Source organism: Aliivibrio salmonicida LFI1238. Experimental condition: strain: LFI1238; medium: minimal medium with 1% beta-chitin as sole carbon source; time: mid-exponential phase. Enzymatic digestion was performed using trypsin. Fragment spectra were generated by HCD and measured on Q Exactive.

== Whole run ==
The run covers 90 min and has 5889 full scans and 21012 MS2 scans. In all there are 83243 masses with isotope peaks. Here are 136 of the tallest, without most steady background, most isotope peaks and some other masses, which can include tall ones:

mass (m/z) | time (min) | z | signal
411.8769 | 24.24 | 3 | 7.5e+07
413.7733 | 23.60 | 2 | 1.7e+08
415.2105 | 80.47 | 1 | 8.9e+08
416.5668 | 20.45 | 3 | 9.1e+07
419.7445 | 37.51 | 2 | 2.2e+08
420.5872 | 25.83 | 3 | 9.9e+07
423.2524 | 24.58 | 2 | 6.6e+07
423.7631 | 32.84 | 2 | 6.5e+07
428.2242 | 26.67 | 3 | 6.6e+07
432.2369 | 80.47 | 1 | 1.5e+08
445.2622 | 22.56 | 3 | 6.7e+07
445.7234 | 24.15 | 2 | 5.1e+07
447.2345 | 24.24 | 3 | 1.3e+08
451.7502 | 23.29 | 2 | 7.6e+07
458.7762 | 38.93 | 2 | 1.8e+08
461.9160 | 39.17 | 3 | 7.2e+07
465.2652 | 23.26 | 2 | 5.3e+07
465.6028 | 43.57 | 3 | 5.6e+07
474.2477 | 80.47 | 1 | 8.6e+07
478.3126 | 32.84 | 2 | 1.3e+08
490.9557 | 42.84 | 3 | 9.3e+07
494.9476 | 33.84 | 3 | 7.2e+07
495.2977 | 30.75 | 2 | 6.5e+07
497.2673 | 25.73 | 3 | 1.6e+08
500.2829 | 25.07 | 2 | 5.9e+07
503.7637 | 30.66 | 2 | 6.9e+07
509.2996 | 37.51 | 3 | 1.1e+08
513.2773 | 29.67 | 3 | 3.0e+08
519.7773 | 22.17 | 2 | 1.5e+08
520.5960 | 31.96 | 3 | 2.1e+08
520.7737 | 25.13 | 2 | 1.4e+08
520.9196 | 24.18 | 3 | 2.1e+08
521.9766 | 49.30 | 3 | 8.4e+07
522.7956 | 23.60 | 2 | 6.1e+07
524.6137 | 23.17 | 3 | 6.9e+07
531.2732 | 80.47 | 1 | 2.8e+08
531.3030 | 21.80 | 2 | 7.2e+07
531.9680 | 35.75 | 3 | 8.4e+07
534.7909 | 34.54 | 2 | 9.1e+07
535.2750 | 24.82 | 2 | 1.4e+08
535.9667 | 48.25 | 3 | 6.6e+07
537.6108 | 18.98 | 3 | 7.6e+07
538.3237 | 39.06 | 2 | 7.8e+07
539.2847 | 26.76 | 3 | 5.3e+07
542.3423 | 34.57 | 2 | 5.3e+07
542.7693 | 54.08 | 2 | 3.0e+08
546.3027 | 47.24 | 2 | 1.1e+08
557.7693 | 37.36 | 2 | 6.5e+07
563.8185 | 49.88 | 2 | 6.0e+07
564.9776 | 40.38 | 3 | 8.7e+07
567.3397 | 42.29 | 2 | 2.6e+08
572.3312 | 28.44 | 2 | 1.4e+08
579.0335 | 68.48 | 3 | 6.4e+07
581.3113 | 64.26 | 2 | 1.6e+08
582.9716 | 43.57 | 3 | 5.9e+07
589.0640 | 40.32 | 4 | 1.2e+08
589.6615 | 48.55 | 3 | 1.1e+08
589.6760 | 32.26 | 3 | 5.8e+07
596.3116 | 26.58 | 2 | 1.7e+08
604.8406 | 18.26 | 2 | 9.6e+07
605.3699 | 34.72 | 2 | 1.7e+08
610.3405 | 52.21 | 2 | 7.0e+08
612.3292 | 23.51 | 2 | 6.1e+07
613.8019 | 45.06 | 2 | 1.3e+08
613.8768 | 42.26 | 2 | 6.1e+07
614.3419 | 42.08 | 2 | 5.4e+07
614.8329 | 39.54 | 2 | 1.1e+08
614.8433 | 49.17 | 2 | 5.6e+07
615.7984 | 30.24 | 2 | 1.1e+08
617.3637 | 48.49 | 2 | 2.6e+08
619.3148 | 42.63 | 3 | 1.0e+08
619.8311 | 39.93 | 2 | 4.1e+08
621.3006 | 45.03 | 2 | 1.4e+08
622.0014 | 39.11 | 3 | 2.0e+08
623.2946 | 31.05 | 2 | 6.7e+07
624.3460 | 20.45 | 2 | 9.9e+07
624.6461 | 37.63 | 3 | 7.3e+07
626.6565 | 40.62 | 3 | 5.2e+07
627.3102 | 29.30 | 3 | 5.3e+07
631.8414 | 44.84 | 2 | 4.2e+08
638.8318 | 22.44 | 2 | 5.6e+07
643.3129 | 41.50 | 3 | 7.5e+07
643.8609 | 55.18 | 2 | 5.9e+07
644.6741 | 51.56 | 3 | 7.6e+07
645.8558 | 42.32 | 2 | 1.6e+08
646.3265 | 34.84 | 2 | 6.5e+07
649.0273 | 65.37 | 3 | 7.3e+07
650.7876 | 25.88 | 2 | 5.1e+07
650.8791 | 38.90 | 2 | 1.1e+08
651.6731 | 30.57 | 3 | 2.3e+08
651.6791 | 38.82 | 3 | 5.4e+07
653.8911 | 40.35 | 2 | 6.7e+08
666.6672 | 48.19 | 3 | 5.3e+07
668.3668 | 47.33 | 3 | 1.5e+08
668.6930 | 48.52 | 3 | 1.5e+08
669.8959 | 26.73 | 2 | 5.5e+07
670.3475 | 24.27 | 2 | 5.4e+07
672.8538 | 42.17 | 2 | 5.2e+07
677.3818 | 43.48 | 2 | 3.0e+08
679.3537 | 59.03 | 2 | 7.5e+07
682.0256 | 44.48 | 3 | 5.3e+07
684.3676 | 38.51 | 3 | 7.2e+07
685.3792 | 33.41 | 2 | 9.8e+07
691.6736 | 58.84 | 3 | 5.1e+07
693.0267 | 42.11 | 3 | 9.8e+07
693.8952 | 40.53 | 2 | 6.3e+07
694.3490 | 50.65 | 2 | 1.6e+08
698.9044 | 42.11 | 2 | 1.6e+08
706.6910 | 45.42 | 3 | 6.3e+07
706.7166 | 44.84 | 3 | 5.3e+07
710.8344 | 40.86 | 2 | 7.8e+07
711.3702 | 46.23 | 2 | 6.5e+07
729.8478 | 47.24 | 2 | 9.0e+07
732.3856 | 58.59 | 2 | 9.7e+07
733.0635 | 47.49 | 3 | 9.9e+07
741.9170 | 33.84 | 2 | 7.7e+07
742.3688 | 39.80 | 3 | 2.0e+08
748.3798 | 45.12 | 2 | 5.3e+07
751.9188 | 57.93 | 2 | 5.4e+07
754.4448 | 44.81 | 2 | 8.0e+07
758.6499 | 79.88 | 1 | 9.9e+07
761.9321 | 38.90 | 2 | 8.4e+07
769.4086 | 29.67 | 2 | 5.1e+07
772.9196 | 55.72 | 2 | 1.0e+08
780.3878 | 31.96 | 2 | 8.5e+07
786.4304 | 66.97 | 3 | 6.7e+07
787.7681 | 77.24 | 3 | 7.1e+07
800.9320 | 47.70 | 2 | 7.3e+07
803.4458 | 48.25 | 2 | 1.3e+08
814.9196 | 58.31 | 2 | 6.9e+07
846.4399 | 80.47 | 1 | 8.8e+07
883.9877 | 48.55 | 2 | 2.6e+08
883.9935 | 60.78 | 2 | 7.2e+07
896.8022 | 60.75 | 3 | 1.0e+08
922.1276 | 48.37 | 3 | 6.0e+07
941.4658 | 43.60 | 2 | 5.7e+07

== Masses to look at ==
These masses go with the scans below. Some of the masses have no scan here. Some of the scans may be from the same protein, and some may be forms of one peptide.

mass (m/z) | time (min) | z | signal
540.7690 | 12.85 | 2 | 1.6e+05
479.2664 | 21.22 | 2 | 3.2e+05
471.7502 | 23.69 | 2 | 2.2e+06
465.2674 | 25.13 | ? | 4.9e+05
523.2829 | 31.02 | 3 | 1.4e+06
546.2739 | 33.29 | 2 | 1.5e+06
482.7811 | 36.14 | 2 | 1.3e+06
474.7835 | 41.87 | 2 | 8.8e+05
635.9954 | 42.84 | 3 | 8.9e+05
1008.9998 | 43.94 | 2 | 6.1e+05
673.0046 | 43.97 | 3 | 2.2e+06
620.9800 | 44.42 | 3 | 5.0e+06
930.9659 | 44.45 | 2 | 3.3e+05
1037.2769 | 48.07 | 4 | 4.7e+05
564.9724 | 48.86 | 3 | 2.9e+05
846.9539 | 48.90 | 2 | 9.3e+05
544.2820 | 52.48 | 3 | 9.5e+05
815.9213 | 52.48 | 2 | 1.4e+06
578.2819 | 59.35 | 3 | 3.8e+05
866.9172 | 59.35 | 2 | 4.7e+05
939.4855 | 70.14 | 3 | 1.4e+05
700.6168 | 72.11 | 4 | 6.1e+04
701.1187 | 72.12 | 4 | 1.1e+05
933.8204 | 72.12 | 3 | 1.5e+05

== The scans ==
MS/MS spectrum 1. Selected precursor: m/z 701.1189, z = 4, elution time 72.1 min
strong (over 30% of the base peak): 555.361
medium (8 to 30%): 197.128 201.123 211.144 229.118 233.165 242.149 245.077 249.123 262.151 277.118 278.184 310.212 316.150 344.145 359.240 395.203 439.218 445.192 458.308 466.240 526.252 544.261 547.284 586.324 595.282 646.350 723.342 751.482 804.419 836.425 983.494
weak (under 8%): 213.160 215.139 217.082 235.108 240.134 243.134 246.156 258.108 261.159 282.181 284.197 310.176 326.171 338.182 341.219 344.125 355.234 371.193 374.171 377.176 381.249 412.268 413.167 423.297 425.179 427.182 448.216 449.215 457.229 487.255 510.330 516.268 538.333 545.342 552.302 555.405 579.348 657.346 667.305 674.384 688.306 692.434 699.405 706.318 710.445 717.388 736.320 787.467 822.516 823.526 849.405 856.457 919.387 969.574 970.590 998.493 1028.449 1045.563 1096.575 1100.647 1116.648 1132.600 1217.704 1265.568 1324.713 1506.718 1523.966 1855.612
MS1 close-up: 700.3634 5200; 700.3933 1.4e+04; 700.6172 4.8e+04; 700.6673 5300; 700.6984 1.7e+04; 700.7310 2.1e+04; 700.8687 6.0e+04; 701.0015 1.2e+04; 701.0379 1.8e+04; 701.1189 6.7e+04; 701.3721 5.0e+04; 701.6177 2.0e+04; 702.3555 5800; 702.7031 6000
Possible peptides:
1. SIDEVLQMTIEDAHTFFAPVPVIAR isolated at M+2 (confidence 99%)
What each peak is: 555.361 = y5; 278.184 = y5²⁺; 751.482 = y7; 359.240 = y3; 344.145 = DEV internal; 310.212 = PVI internal; 201.123 = b2; 458.308 = y4; 445.192 = b4; 544.261 = b5; 526.252 = b5-H2O; 316.150 = b3; 284.197 = VIA internal; 427.182 = b4-H2O; 823.526 = y8 iso1; 822.516 = y8; 538.333 = y5-NH3; 1116.648 = y10; 1217.704 = y11; 341.219 = VLQ internal; 425.179 = DAHT internal; 381.249 = PVIA internal; 457.229 = IDEV internal; 657.346 = b6; 246.156 = y2; 516.268 = a5

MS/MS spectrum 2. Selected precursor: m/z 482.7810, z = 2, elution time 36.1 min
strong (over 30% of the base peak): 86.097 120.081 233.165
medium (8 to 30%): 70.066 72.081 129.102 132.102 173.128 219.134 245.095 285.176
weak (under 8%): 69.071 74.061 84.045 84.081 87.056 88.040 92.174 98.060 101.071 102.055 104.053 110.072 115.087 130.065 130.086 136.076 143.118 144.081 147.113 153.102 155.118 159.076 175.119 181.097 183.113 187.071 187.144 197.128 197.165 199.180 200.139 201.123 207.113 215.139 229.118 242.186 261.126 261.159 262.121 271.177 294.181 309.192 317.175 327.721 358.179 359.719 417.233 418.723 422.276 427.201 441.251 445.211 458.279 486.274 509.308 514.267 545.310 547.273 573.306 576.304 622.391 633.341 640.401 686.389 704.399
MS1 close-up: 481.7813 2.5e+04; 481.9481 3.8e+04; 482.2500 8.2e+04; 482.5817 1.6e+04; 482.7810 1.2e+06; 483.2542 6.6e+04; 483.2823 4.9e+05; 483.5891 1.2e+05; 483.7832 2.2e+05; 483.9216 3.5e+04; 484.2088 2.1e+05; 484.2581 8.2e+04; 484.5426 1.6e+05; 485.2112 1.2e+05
Possible peptides:
1. FLKPM(+15.99)LSL (confidence 99%)
What each peak is: 86.097 = L/I immonium; 120.081 = F immonium; 233.165 = a2; 132.102 = y1; 219.134 = y2; 70.066 = P immonium; 245.095 = PM(+15.99) internal; 84.081 = K-NH3 immonium; 261.159 = b2; 201.123 = y2-H2O; 358.179 = PM(+15.99)L internal; 445.211 = PM(+15.99)LS internal; 704.399 = y6; 640.401 = y6-CH4SO; 576.304 = y5; 633.341 = b5; 317.175 = b5²⁺; 686.389 = y6-H2O; 261.126 = M(+15.99)L internal; 486.274 = LKPM(+15.99) internal; 417.233 = b7²⁺; 242.186 = LK internal; 104.053 = M immonium

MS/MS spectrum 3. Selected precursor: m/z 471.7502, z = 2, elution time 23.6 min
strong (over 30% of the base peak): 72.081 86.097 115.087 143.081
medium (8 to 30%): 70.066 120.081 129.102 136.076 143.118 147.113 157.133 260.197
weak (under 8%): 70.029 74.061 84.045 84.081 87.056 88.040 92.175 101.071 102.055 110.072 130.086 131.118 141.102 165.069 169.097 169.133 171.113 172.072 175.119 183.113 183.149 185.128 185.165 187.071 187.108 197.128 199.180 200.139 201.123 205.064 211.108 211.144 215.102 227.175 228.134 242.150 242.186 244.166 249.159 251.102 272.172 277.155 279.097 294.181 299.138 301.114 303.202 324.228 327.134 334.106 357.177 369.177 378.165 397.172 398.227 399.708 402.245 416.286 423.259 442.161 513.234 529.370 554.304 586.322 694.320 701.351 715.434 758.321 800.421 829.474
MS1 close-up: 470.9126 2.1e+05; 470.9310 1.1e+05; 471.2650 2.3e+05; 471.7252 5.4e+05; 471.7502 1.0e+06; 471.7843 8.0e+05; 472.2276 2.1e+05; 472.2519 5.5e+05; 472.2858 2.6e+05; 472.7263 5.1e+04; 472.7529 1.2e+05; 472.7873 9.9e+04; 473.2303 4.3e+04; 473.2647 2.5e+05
Possible peptides:
1. AAVDYYLK (confidence 99%)
What each peak is: 86.097 = L/I immonium; 115.087 = a2; 72.081 = V immonium; 143.081 = b2; 147.113 = y1; 136.076 = Y immonium; 129.102 = y1-H2O; 143.118 = AV-CO internal; 260.197 = y2; 130.086 = y1-NH3; 84.081 = K-NH3 immonium; 279.097 = DY internal; 378.165 = VDY internal; 701.351 = y5; 586.322 = y4; 442.161 = DYY internal; 215.102 = VD internal; 171.113 = AV internal; 423.259 = y3; 327.134 = YY internal; 800.421 = y6; 299.138 = YY-CO internal; 187.108 = VD-CO internal; 242.186 = y2-H2O; 251.102 = DY-CO internal; 242.150 = b3; 249.159 = YL-CO internal; 88.040 = D immonium; 357.177 = b4; 277.155 = YL internal
Another precursor seems to contribute: LNGEIIGVK (2+, m/z 471.78): 228.134 = b2; 303.202 = y3; 416.286 = y4; 529.370 = y5; 715.434 = y7; 829.474 = y8

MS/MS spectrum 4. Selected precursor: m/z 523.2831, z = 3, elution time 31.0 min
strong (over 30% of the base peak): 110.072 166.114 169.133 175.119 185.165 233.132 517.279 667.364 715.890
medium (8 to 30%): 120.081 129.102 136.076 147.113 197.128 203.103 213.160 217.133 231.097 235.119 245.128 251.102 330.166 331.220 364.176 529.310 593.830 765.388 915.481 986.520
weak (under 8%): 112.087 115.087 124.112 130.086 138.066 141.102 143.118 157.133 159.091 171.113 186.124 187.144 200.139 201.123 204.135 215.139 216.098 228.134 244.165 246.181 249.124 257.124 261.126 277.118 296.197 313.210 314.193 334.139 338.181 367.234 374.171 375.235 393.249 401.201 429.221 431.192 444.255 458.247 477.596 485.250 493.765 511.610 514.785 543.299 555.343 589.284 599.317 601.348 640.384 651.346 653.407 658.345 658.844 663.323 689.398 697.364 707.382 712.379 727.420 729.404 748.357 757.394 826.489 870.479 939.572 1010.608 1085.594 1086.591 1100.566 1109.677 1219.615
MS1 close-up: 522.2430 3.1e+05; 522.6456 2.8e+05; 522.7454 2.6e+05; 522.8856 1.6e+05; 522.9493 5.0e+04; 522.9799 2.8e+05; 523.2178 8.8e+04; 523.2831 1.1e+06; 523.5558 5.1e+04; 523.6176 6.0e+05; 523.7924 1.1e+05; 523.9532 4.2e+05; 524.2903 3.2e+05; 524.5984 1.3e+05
Possible peptides:
1. HPFEGILNTLDRR (confidence 99%)
What each peak is: 110.072 = H immonium; 715.890 = y12²⁺; 517.279 = precursor-H2O³⁺; 166.114 = y2²⁺; 175.119 = y1; 667.364 = y11²⁺; 235.119 = b2; 331.220 = y2; 593.830 = y10²⁺; 217.133 = PF-CO internal; 197.128 = TL-H2O internal; 529.310 = y9²⁺; 364.176 = b3-H2O; 120.081 = F immonium; 245.128 = PF internal; 330.166 = TLD internal; 477.596 = y12³⁺; 757.394 = y6-NH3; 143.118 = GI-CO internal; 313.210 = y2-H2O; 200.139 = LN-CO internal; 663.323 = b6-H2O; 171.113 = GI internal; 870.479 = y7-NH3; 228.134 = LN internal; 707.382 = y12-NH3²⁺; 1219.615 = b11-H2O; 314.193 = y2-NH3; 334.139 = FEG internal; 374.171 = PFE internal; 112.087 = R-NH3 immonium; 431.192 = PFEG internal; 658.844 = y11-NH3²⁺; 277.118 = FE internal; 215.139 = TL internal; 697.364 = b12²⁺; 249.124 = FE-CO internal; 429.221 = y3-NH3; 187.144 = TL-CO internal; 444.255 = y7²⁺; 216.098 = NT internal

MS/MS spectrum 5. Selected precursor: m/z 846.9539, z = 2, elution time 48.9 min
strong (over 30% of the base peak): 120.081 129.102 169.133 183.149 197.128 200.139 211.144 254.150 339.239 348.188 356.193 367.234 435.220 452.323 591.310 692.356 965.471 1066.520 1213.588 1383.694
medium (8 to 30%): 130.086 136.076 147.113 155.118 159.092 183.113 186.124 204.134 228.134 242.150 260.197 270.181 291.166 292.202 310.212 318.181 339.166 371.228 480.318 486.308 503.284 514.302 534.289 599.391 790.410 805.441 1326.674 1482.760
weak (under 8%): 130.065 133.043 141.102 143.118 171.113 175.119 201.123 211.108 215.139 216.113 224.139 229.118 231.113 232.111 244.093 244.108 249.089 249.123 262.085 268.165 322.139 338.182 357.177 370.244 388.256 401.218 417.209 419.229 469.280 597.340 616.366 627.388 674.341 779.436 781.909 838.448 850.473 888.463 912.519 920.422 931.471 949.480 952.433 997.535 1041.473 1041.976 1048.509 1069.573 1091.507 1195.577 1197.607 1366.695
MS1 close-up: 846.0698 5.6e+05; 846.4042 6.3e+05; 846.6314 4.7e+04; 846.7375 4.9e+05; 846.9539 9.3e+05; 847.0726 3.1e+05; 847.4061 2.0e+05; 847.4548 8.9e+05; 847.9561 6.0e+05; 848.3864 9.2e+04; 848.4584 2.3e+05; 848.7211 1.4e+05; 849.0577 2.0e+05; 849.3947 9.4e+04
Possible peptides:
1. LPVGLFTC(+57.02)ITGVSGSGK (confidence 99%)
What each peak is: 211.144 = b2; 367.234 = b4; 435.220 = y5; 1213.588 = y12; 1066.520 = y11; 254.150 = PVG internal; 183.149 = a2; 339.239 = a4; 169.133 = PV-CO internal; 1383.694 = y14; 692.356 = y8; 591.310 = y7; 452.323 = a5; 965.471 = y10; 197.128 = PV internal; 129.102 = y1-H2O; 348.188 = y4; 120.081 = F immonium; 204.134 = y2; 790.410 = y16²⁺; 147.113 = y1; 805.441 = y9; 1482.760 = y15; 310.212 = b3; 514.302 = PVGLF internal; 480.318 = b5; 291.166 = y3; 130.086 = y1-NH3; 1326.674 = y13; 599.391 = a6; 534.289 = y6; 292.202 = b3-H2O; 371.228 = ITGV internal; 318.181 = GLF internal; 186.124 = y2-H2O; 270.181 = VGL internal; 627.388 = b6; 417.209 = y5-H2O; 674.341 = y8-H2O; 888.463 = b8; 1195.577 = y12-H2O; 133.043 = C(cam) immonium; 262.085 = TC(+57.02) internal; 143.118 = GL-CO internal; 1048.509 = y11-H2O; 419.229 = GLFT internal; 249.123 = FT internal; 171.113 = GL internal; 215.139 = IT internal; 838.448 = precursor-NH3²⁺; 231.113 = FT-H2O internal

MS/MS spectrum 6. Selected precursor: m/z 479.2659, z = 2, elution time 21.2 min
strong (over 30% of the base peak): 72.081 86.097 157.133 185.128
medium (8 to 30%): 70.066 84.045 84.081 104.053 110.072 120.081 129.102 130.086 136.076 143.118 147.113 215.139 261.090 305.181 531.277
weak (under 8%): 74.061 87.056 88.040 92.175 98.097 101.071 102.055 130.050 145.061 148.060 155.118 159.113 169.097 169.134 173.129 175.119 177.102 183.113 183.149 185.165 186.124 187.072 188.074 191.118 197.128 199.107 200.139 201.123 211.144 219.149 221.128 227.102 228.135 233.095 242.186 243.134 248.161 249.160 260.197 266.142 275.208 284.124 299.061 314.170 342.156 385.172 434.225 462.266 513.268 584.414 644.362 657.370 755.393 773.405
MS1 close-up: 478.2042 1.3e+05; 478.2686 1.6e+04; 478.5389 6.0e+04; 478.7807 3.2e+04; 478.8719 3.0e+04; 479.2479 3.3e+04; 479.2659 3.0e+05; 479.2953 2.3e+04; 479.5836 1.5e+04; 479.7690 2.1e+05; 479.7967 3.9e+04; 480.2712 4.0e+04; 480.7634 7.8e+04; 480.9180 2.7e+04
Possible peptides:
1. ALELPEGTK (confidence 99%)
What each peak is: 86.097 = L/I immonium; 157.133 = a2; 185.128 = b2; 129.102 = y1-H2O; 84.081 = K-NH3 immonium; 531.277 = y5; 70.066 = P immonium; 147.113 = y1; 130.086 = y1-NH3; 305.181 = y3; 84.045 = E-H2O immonium; 215.139 = LE-CO internal; 243.134 = LE internal; 102.055 = E immonium; 314.170 = b3; 74.061 = T immonium; 266.142 = y5²⁺; 773.405 = y7; 644.362 = y6; 227.102 = PE internal; 284.124 = PEG internal; 183.149 = LP-CO internal; 513.268 = y5-H2O; 199.107 = PE-CO internal; 211.144 = LP internal; 385.172 = PEGT internal; 187.072 = EG internal; 434.225 = y4; 755.393 = y7-H2O; 248.161 = y2

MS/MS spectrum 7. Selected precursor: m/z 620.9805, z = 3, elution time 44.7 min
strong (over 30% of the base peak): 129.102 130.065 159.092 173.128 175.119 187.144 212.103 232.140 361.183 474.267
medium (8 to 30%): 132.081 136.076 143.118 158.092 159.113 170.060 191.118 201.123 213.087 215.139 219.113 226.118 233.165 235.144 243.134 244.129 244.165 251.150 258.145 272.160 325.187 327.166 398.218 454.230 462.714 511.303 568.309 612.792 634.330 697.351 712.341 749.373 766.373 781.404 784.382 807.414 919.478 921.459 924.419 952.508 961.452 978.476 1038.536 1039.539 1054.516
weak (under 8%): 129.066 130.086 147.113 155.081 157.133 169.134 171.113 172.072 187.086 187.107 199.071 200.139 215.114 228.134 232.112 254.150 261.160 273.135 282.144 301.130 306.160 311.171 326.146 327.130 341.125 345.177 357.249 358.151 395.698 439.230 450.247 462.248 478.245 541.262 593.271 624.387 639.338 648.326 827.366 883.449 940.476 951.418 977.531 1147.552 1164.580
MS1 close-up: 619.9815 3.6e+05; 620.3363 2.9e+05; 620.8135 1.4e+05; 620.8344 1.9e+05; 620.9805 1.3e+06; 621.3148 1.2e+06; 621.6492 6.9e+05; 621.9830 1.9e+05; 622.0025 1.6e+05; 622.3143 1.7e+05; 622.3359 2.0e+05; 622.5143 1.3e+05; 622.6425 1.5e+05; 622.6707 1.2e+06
Possible peptides:
1. KDPNLESVGNWFLEGR (confidence 99%)
What each peak is: 159.092 = W immonium; 474.267 = y4; 232.140 = y2; 361.183 = y3; 212.103 = PN internal; 175.119 = y1; 978.476 = y8; 807.414 = y6; 219.113 = b4-H2O²⁺; 325.187 = PNL internal; 568.309 = b5; 1054.516 = b10; 454.230 = PNLE internal; 961.452 = y8-NH3; 766.373 = b7-H2O; 784.382 = b7; 233.165 = FL-CO internal; 215.139 = LE-CO internal; 244.129 = b2; 226.118 = b2-H2O; 921.459 = y7; 697.351 = b6; 158.092 = y1-NH3; 159.113 = SV-CO internal; 213.087 = DP internal; 243.134 = LE internal; 200.139 = NL-CO internal; 1147.552 = y10-NH3; 215.114 = y2-NH3; 940.476 = b9; 261.160 = FL internal; 883.449 = b8; 1164.580 = y10; 541.262 = PNLES internal; 327.130 = DPN internal; 228.134 = NL internal; 358.151 = GNW internal; 187.107 = SV internal; 172.072 = GN internal; 273.135 = NW-CO internal; 301.130 = NW internal; 311.171 = y5²⁺; 395.698 = y6-NH3²⁺
Another precursor seems to contribute: AFVPDFDGFAR (2+, m/z 621.30): 450.247 = y4; 712.341 = y6; 827.366 = y7; 924.419 = y8

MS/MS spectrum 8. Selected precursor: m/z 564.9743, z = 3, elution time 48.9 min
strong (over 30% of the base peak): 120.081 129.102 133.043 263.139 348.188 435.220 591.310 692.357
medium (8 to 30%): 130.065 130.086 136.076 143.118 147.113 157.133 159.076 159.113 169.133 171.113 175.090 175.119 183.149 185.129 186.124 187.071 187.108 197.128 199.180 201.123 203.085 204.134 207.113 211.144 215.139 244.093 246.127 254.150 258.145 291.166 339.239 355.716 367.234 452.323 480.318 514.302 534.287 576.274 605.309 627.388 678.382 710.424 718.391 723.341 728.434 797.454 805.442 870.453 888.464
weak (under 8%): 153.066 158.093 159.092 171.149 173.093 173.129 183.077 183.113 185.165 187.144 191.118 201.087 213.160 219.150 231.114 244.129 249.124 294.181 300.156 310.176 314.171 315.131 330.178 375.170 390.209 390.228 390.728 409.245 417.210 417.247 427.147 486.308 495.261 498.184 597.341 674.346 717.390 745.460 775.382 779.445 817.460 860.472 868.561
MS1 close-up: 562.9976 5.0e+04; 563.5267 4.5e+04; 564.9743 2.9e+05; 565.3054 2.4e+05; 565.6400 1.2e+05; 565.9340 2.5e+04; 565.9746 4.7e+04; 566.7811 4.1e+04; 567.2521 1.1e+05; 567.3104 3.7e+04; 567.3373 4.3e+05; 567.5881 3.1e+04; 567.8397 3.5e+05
The same neutral mass as scan 5, at another charge and at about the same time. The peaks in common include scan 5's y2, y3, y4, y5, y6, y7, y8 and y9.
Possible peptides:
1. LPVGLFTC(+57.02)ITGVSGSGK (confidence 90%)
What each peak is: 692.357 = y8; 120.081 = F immonium; 435.220 = y5; 591.310 = y7; 129.102 = y1-H2O; 133.043 = C(cam) immonium; 348.188 = y4; 147.113 = y1; 888.464 = b8; 204.134 = y2; 367.234 = b4; 169.133 = PV-CO internal; 291.166 = y3; 480.318 = b5; 710.424 = b7-H2O; 197.128 = PV internal; 534.287 = y6; 183.149 = a2; 211.144 = b2; 627.388 = b6; 514.302 = PVGLF internal; 130.086 = y1-NH3; 254.150 = PVG internal; 215.139 = IT internal; 805.442 = y9; 452.323 = a5; 870.453 = b8-H2O; 339.239 = a4; 186.124 = y2-H2O; 187.108 = y2-NH3; 159.076 = TG internal; 143.118 = GL-CO internal; 728.434 = b7; 258.145 = TGV internal; 171.113 = GL internal; 330.178 = y4-H2O; 244.129 = GVS internal; 249.124 = FT internal; 417.210 = y5-H2O; 674.346 = y8-H2O; 375.170 = TC(+57.02)I internal; 860.472 = a8; 187.144 = IT-CO internal; 231.114 = FT-H2O internal; 417.247 = VGLF internal

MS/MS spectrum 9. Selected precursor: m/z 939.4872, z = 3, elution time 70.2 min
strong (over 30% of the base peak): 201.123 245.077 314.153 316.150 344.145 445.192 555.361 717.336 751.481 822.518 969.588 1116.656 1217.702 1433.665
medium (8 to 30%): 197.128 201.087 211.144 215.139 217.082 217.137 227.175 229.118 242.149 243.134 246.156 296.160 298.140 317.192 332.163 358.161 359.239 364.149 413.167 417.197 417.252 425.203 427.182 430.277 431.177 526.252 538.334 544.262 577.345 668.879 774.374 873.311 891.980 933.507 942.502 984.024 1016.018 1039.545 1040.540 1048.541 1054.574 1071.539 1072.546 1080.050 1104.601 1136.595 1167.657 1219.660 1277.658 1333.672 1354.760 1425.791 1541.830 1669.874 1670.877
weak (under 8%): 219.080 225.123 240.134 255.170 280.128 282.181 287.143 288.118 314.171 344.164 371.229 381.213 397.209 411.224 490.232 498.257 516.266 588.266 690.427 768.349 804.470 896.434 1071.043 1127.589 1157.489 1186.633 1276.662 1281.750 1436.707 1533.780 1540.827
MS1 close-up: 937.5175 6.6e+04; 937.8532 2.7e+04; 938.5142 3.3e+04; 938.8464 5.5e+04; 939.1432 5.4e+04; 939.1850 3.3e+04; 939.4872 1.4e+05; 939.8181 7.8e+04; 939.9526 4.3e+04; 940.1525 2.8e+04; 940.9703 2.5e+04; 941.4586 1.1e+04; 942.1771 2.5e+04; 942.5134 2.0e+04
Possible peptides:
1. SIDEVLQM(+15.99)TIEDAHTFFAPVPVIAR isolated at M+1 (confidence 99%)
What each peak is: 245.077 = DE internal; 751.481 = y7; 201.123 = b2; 316.150 = b3; 445.192 = b4; 555.361 = y5; 1217.702 = y11; 822.518 = y8; 344.145 = DEV internal; 969.588 = y9; 1116.656 = y10; 1354.760 = y12; 526.252 = b5-H2O; 1670.877 = y15 iso1; 1136.595 = y20²⁺; 544.262 = b5; 1425.791 = y13; 246.156 = y2; 1016.018 = y18²⁺; 298.140 = b3-H2O; 984.024 = y18-CH4SO²⁺; 1071.539 = y19-NH3²⁺; 427.182 = b4-H2O; 197.128 = PV internal; 1669.874 = y15; 229.118 = ID internal; 668.879 = y12-H2O²⁺; 242.149 = LQ internal; 217.082 = DE-CO internal; 942.502 = y17²⁺; 891.980 = y16²⁺; 1080.050 = y19²⁺; 417.197 = a4; 1541.830 = y14 iso1; 243.134 = IE internal; 538.334 = y5-NH3; 359.239 = y3; 358.161 = IDE internal; 215.139 = TI internal; 516.266 = a5; 1540.827 = y14; 490.232 = LQM(+15.99)T internal; 1071.043 = y19-H2O²⁺; 225.123 = IE-H2O internal; 1127.589 = y20-H2O²⁺

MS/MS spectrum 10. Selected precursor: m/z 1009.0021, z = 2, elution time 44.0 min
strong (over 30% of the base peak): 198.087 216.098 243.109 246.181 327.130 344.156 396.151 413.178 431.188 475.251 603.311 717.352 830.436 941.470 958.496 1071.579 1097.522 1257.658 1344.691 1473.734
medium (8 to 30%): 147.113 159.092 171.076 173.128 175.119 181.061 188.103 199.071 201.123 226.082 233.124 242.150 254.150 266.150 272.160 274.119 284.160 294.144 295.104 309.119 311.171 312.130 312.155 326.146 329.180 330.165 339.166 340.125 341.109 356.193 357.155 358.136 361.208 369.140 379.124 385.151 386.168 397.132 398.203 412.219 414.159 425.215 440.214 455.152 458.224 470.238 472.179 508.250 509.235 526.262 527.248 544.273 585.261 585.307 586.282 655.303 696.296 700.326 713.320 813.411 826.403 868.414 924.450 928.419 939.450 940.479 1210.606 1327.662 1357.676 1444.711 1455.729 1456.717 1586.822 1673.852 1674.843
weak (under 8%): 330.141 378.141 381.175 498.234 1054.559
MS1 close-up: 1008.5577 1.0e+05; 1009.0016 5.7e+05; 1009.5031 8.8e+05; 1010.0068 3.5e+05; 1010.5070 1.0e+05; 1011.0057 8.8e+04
Possible peptides:
1. TNQSIESWLQLNQNDVK (confidence 99%)
What each peak is: 717.352 = y6; 216.098 = b2; 1071.579 = y9; 830.436 = y7; 413.178 = b4-H2O; 344.156 = b3; 1344.691 = y11; 958.496 = y8; 1473.734 = y12; 941.470 = y8-NH3; 243.109 = NQ internal; 431.188 = b4; 1257.658 = y10; 246.181 = y2; 475.251 = y4; 198.087 = b2-H2O; 327.130 = b3-NH3; 603.311 = y5; 526.262 = b5-H2O; 147.113 = y1; 700.326 = y6-NH3; 361.208 = y3; 472.179 = NQND internal; 311.171 = QSI-H2O internal; 414.159 = b4-NH3; 199.071 = b2-NH3; 312.130 = NQS-H2O internal; 1674.843 = y14 iso1; 586.282 = y5-NH3; 458.224 = y4-NH3; 940.479 = y8-H2O; 1673.852 = y14; 242.150 = LQ internal; 159.092 = W immonium; 1456.717 = y12-NH3; 1586.822 = y13; 358.136 = QND internal; 201.123 = SI internal; 312.155 = SIE-H2O internal; 326.146 = b3-H2O; 1455.729 = y12-H2O; 544.273 = b5; 188.103 = a2; 274.119 = SW internal; 1327.662 = y11-NH3; 356.193 = QLN internal; 357.155 = NQN internal; 173.128 = SI-CO internal; 813.411 = y7-NH3; 329.180 = QSI internal; 470.238 = LNQN internal; 527.248 = b5-NH3; 655.303 = b6-H2O; 330.165 = SIE internal; 928.419 = b8-H2O; 1054.559 = y9-NH3; 330.141 = NQS internal

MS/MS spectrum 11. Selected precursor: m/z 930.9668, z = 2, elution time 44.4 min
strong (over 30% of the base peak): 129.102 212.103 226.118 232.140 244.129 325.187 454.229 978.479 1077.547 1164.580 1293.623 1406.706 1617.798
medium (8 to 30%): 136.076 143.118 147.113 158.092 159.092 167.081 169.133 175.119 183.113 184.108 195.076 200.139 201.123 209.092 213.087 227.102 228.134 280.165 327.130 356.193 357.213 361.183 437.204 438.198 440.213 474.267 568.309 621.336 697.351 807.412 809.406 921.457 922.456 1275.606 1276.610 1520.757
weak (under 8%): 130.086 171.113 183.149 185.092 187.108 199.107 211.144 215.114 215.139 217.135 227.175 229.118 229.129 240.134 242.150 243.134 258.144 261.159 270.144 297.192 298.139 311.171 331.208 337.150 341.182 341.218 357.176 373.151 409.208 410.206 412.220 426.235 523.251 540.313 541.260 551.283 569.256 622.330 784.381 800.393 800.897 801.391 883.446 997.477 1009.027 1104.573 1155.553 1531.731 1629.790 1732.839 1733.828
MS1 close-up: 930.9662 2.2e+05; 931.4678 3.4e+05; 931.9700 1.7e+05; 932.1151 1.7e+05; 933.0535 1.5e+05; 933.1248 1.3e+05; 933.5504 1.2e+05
The same neutral mass as scan 7, at another charge and at about the same time. The peaks in common include scan 7's y1, y2, y3, y4, y6, y7, y8 and y10.
Possible peptides:
1. KDPNLESVGNWFLEGR (confidence 99%)
What each peak is: 978.479 = y8; 1164.580 = y10; 212.103 = PN internal; 1293.623 = y11; 232.140 = y2; 325.187 = PNL internal; 244.129 = b2; 226.118 = b2-H2O; 1617.798 = y14; 454.229 = PNLE internal; 1077.547 = y9; 1406.706 = y12; 200.139 = NL-CO internal; 809.406 = y14²⁺; 361.183 = y3; 621.336 = y5; 474.267 = y4; 327.130 = DPN internal; 807.412 = y6; 175.119 = y1; 922.456 = precursor-NH3²⁺; 228.134 = NL internal; 921.457 = y7; 184.108 = PN-CO internal; 438.198 = b4-NH3; 1520.757 = y13; 440.213 = DPNL internal; 213.087 = DP internal; 1276.610 = y11-H2O iso1; 568.309 = b5; 159.092 = W immonium; 1275.606 = y11-H2O; 158.092 = y1-NH3; 697.351 = b6; 227.102 = b2-NH3; 1733.828 = y15 iso1; 541.260 = PNLES internal; 243.134 = LE internal; 883.446 = b8; 1732.839 = y15; 215.139 = LE-CO internal; 551.283 = b5-NH3; 261.159 = FL internal; 540.313 = a5; 357.176 = NLE internal; 185.092 = DP-CO internal; 800.897 = y14-NH3²⁺; 215.114 = y2-NH3; 341.182 = b3; 1629.790 = b14; 800.393 = y14-H2O²⁺; 784.381 = b7; 187.108 = SV internal

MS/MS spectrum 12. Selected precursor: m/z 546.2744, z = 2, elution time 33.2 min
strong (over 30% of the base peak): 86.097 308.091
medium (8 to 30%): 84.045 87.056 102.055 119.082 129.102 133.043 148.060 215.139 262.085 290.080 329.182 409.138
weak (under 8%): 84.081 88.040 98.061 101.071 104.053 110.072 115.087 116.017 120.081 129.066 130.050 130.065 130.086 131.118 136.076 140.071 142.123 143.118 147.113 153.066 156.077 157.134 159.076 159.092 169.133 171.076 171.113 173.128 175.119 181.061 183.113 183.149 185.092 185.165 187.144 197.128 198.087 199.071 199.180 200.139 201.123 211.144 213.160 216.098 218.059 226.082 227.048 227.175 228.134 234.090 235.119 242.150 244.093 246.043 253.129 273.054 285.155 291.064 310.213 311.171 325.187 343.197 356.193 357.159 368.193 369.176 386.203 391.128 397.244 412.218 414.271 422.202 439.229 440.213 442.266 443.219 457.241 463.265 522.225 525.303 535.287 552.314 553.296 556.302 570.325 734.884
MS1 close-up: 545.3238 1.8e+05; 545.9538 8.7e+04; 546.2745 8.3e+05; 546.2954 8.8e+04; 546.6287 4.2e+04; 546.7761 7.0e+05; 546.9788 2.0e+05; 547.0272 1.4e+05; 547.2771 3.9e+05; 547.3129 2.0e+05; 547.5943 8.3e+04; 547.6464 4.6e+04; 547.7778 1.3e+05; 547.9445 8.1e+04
Possible peptides:
1. ITNIGAITC(+57.02)E (confidence 99%)
What each peak is: 86.097 = L/I immonium; 308.091 = y2; 262.085 = TC(+57.02) internal; 133.043 = C(cam) immonium; 148.060 = y1; 84.045 = E-H2O immonium; 290.080 = y2-H2O; 409.138 = y3; 87.056 = N immonium; 329.182 = b3; 102.055 = E immonium; 215.139 = b2; 130.050 = y1-H2O; 143.118 = IG-CO internal; 101.071 = GA-CO internal; 311.171 = b3-H2O; 197.128 = b2-H2O; 242.150 = IGA internal; 187.144 = a2; 200.139 = NI-CO internal; 216.098 = TN internal; 228.134 = NI internal; 553.296 = b6-NH3; 356.193 = NIGA internal; 570.325 = b6; 234.090 = TC(+57.02)-CO internal; 285.155 = NIG internal; 414.271 = a4; 343.197 = GAIT internal; 171.113 = IG internal; 552.314 = b6-H2O; 386.203 = TNIG internal; 198.087 = TN-H2O internal; 391.128 = y3-H2O; 442.266 = b4; 129.066 = GA internal; 522.225 = y4

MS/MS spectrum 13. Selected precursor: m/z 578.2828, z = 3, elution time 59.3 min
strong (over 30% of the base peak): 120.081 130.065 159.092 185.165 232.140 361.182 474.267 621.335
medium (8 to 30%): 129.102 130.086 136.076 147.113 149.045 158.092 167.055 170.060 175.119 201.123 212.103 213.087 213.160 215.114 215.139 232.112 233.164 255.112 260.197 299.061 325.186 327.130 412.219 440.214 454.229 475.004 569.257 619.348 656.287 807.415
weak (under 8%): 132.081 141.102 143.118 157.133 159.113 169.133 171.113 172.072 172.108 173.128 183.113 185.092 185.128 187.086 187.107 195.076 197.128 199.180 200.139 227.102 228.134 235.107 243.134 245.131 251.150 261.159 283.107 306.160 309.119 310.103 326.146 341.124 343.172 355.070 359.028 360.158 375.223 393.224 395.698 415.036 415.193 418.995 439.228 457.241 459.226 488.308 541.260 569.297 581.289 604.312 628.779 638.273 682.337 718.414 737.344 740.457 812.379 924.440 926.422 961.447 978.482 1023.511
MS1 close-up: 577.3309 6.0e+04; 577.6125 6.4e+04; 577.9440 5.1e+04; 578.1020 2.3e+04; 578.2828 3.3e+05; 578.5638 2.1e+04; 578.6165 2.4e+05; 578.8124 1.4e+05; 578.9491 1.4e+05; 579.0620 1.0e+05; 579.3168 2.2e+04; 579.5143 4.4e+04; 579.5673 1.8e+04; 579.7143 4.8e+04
Compared with scan 11, this peptide measures about 128.09 Da lighter. Recurring here: scan 11's y1, y2, y3, y4, y5, y6 and y8. Moved by the same mass: that scan's b3 to 213.087 (b2 here), b5 to 440.214 (b4 here), b6 to 569.257 (b5 here), b7 to 656.287 (b6 here).
Possible peptides:
1. DPNLESVGNWFLEGR (confidence 99%)
What each peak is: 474.267 = y4; 159.092 = W immonium; 621.335 = y5; 120.081 = F immonium; 232.140 = y2; 361.182 = y3; 327.130 = b3; 175.119 = y1; 440.214 = b4; 212.103 = PN internal; 454.229 = PNLE internal; 569.257 = b5; 158.092 = y1-NH3; 215.114 = y2-NH3; 325.186 = PNL internal; 807.415 = y6; 213.087 = b2; 656.287 = b6; 233.164 = FL-CO internal; 412.219 = a4; 215.139 = LE-CO internal; 200.139 = NL-CO internal; 228.134 = NL internal; 243.134 = LE internal; 737.344 = b7-H2O; 185.092 = a2; 159.113 = SV-CO internal; 638.273 = b6-H2O; 261.159 = FL internal; 541.260 = a5; 812.379 = b8; 604.312 = y5-NH3; 457.241 = y4-NH3; 172.072 = GN internal; 978.482 = y8; 309.119 = b3-H2O; 343.172 = y3-H2O; 187.107 = SV internal; 195.076 = b2-H2O; 961.447 = y8-NH3; 310.103 = b3-NH3; 926.422 = b9; 395.698 = y6-NH3²⁺
Another precursor seems to contribute: KHTDVVDEVLAASDLVMLDIK (4+, m/z 578.56): 147.113 = y1; 260.197 = y2; 375.223 = y3; 488.308 = y4; 619.348 = y5; 718.414 = y6; 924.440 = b8; 1023.511 = b9

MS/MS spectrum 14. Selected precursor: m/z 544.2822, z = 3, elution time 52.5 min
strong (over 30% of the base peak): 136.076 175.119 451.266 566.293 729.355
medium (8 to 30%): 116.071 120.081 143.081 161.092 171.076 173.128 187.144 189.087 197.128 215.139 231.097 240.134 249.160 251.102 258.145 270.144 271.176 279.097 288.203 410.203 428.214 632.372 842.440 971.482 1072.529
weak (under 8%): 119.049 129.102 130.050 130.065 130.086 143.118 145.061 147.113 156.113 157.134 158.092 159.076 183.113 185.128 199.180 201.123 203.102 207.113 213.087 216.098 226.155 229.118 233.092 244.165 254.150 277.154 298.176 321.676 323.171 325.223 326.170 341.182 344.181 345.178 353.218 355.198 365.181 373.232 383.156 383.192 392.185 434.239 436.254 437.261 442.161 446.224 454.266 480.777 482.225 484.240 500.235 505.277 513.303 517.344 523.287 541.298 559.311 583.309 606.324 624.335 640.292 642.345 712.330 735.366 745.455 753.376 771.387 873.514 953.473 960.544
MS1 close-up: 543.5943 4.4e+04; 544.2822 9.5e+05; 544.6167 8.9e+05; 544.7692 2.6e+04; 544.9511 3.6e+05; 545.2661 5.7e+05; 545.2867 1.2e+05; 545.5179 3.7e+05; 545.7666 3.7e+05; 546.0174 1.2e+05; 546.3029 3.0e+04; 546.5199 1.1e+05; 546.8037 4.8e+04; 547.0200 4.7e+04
Possible peptides:
1. STVGTITEIYDYLR (confidence 99%)
What each peak is: 729.355 = y5; 136.076 = Y immonium; 451.266 = y3; 566.293 = y4; 175.119 = y1; 842.440 = y6; 189.087 = b2; 231.097 = TE internal; 971.482 = y7; 161.092 = a2; 428.214 = b5-H2O; 279.097 = YD internal; 1072.529 = y8; 288.203 = y2; 249.160 = IY-CO internal; 215.139 = TI internal; 251.102 = YD-CO internal; 270.144 = b3-H2O; 197.128 = TI-H2O internal; 171.076 = b2-H2O; 271.176 = y2-NH3; 258.145 = TVG internal; 240.134 = TVG-H2O internal; 187.144 = TI-CO internal; 173.128 = TV-CO internal; 201.123 = TV internal; 442.161 = YDY internal; 158.092 = y1-NH3; 541.298 = b6-H2O; 203.102 = TE-CO internal; 434.239 = y3-NH3; 213.087 = TE-H2O internal; 771.387 = b8-H2O; 365.181 = y5²⁺; 277.154 = IY internal; 642.345 = b7-H2O; 446.224 = b5; 159.076 = GT internal; 344.181 = ITE internal; 326.170 = ITE-H2O internal; 953.473 = y7-H2O; 183.113 = TV-H2O internal; 392.185 = IYD internal; 712.330 = y5-NH3; 345.178 = b4; 559.311 = b6

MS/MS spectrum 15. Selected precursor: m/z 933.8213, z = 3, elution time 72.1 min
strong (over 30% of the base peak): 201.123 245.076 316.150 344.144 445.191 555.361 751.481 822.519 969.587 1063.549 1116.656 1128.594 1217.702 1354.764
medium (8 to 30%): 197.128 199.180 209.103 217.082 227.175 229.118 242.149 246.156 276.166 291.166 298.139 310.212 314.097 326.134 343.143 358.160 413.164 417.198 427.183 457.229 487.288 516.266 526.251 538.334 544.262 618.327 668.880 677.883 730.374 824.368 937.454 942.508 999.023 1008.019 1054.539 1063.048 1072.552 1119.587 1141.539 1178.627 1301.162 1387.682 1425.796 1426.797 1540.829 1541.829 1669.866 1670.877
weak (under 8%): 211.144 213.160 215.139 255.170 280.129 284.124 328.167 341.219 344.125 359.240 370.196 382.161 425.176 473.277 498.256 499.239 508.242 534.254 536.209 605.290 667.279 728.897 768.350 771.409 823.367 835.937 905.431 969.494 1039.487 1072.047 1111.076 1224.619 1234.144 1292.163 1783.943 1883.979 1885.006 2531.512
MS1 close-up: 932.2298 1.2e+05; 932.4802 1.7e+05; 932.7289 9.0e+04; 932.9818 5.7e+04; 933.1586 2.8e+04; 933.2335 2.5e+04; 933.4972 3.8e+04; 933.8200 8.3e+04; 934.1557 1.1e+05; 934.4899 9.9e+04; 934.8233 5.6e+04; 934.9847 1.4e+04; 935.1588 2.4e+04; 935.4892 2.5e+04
Possible peptides:
1. SIDEVLQMTIEDAHTFFAPVPVIAR (confidence 99%)
What each peak is: 751.481 = y7; 245.076 = DE internal; 316.150 = b3; 1217.702 = y11; 344.144 = DEV internal; 445.191 = b4; 1116.656 = y10; 822.519 = y8; 969.587 = y9; 201.123 = b2; 555.361 = y5; 1354.764 = y12; 1128.594 = y20²⁺; 526.251 = b5-H2O; 544.262 = b5; 1670.877 = y15 iso1; 942.508 = y17²⁺; 217.082 = DE-CO internal; 1008.019 = y18²⁺; 242.149 = LQ internal; 427.183 = b4-H2O; 1669.866 = y15; 298.139 = b3-H2O; 516.266 = a5; 229.118 = ID internal; 310.212 = PVI internal; 1426.797 = y13 iso1; 457.229 = IDEV internal; 197.128 = PV internal; 1425.796 = y13; 1541.829 = y14 iso1; 246.156 = y2; 417.198 = a4; 358.160 = IDE internal; 1063.048 = y19-H2O²⁺; 1540.829 = y14; 668.880 = y12-H2O²⁺; 209.103 = AH internal; 999.023 = y18-H2O²⁺; 538.334 = y5-NH3; 677.883 = y12²⁺; 1119.587 = y20-H2O²⁺; 326.134 = DEV-H2O internal; 359.240 = y3; 341.219 = VLQ internal; 1072.047 = y19²⁺; 213.160 = VL internal; 425.176 = DAHT internal; 1234.144 = y22-NH3²⁺; 215.139 = TI internal

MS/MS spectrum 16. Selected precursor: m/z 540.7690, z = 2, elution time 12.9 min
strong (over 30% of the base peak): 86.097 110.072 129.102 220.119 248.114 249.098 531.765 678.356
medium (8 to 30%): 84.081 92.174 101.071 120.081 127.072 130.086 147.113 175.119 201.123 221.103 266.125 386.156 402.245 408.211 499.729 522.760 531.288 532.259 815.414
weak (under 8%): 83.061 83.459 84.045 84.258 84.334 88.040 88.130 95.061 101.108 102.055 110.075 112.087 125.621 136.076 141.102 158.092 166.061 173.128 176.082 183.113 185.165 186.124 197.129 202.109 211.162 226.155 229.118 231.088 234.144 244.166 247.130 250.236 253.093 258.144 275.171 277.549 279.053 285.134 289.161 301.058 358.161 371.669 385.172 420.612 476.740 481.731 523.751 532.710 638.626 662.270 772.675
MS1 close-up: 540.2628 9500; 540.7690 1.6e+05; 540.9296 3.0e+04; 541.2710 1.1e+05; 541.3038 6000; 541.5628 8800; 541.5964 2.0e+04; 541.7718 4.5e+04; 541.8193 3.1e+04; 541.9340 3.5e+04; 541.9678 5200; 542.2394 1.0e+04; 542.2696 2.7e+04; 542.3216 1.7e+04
Possible peptides:
1. QHHFELNR (confidence 99%)
What each peak is: 110.072 = H immonium; 249.098 = b2-NH3; 248.114 = b2-H2O; 86.097 = L/I immonium; 678.356 = y5; 531.765 = precursor-H2O²⁺; 815.414 = y6; 408.211 = y6²⁺; 532.259 = precursor-NH3²⁺; 175.119 = y1; 266.125 = b2; 531.288 = y4; 120.081 = F immonium; 386.156 = b3-NH3; 402.245 = y3; 101.071 = a1; 84.045 = E-H2O immonium; 285.134 = HF internal; 112.087 = R-NH3 immonium; 385.172 = b3-H2O; 158.092 = y1-NH3; 289.161 = y2; 102.055 = E immonium; 476.740 = y7²⁺; 662.270 = b5-NH3

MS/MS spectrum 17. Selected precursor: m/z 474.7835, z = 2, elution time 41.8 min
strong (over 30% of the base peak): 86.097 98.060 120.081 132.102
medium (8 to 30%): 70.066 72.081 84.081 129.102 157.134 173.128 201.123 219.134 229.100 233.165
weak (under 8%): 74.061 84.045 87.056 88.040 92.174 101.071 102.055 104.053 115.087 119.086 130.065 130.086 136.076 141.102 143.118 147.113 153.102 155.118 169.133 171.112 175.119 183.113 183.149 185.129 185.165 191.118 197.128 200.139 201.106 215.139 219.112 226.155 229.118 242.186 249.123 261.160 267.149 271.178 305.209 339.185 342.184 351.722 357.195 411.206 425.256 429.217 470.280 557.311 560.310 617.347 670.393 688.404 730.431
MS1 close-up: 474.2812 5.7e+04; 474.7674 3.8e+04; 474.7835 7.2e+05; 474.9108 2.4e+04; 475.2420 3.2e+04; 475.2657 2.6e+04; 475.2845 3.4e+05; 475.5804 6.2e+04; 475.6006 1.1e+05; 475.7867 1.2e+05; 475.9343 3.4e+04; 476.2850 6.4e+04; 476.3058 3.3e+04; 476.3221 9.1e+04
Relative to scan 2, this peptide measures about 16.00 Da lighter. The peaks in common include that scan's b2, y1 and y2. Moved by the same mass: that scan's b5 to 617.347, y5 to 560.310, y6 to 688.404.
Possible peptides:
1. FLKPMLSL (confidence 99%)
What each peak is: 86.097 = L/I immonium; 120.081 = F immonium; 132.102 = y1; 219.134 = y2; 233.165 = a2; 70.066 = P immonium; 84.081 = K-NH3 immonium; 229.100 = PM internal; 201.123 = y2-H2O; 342.184 = PML internal; 261.160 = b2; 470.280 = LKPM internal; 201.106 = PM-CO internal; 688.404 = y6; 104.053 = M immonium; 429.217 = PMLS internal; 730.431 = b6; 357.195 = KPM internal; 617.347 = b5; 670.393 = y6-H2O; 242.186 = LK internal; 560.310 = y5; 226.155 = KP internal

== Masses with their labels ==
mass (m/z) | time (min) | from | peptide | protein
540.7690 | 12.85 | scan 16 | QHHFELNR | Exported protein (B6EHQ7)
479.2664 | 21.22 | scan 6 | ALELPEGTK | uvrA
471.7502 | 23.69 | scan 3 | AAVDYYLK | Exported protein (B6EHQ7)
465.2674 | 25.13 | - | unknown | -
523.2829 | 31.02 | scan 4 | HPFEGILNTLDRR | uvrA
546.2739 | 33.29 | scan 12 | ITNIGAITC(+57.02)E | Exported protein (B6EHQ7)
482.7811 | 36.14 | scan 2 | FLKPM(+15.99)LSL | uvrA
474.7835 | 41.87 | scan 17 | FLKPMLSL | uvrA
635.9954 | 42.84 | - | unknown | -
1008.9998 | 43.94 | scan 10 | TNQSIESWLQLNQNDVK | Exported protein (B6EHQ7)
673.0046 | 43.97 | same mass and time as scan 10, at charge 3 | TNQSIESWLQLNQNDVK | Exported protein (B6EHQ7)
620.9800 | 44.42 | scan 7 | KDPNLESVGNWFLEGR | Exported protein (B6EHQ7)
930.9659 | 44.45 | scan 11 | KDPNLESVGNWFLEGR | Exported protein (B6EHQ7)
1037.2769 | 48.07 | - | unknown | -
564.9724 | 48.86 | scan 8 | LPVGLFTC(+57.02)ITGVSGSGK | uvrA
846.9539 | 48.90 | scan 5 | LPVGLFTC(+57.02)ITGVSGSGK | uvrA
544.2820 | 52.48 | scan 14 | STVGTITEIYDYLR | uvrA
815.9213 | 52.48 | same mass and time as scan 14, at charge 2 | STVGTITEIYDYLR | uvrA
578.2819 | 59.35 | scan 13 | DPNLESVGNWFLEGR | Exported protein (B6EHQ7)
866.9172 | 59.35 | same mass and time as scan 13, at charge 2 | DPNLESVGNWFLEGR | Exported protein (B6EHQ7)
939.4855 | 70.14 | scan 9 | SIDEVLQM(+15.99)TIEDAHTFFAPVPVIAR isolated at M+1 | uvrA
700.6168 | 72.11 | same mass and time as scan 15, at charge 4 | SIDEVLQMTIEDAHTFFAPVPVIAR | uvrA
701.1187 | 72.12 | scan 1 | SIDEVLQMTIEDAHTFFAPVPVIAR isolated at M+2 | uvrA
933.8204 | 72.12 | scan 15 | SIDEVLQMTIEDAHTFFAPVPVIAR | uvrA

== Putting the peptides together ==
- Scans 1, 2, 4, 5, 6, 8, 9, 14, 15 and 17: 6 peptides of UvrABC system protein A (uvrA, B6EM51). These scans cover residues 96-109, 139-147, 372-384, 630-646, 784-808 and 935-942 of its 942 residues.
- Scans 3, 7, 10, 11, 12, 13 and 16: 6 peptides of Exported protein (VSAL_I2033, B6EHQ7). These scans cover residues 50-81, 89-105 and 161-170 of its 170 residues.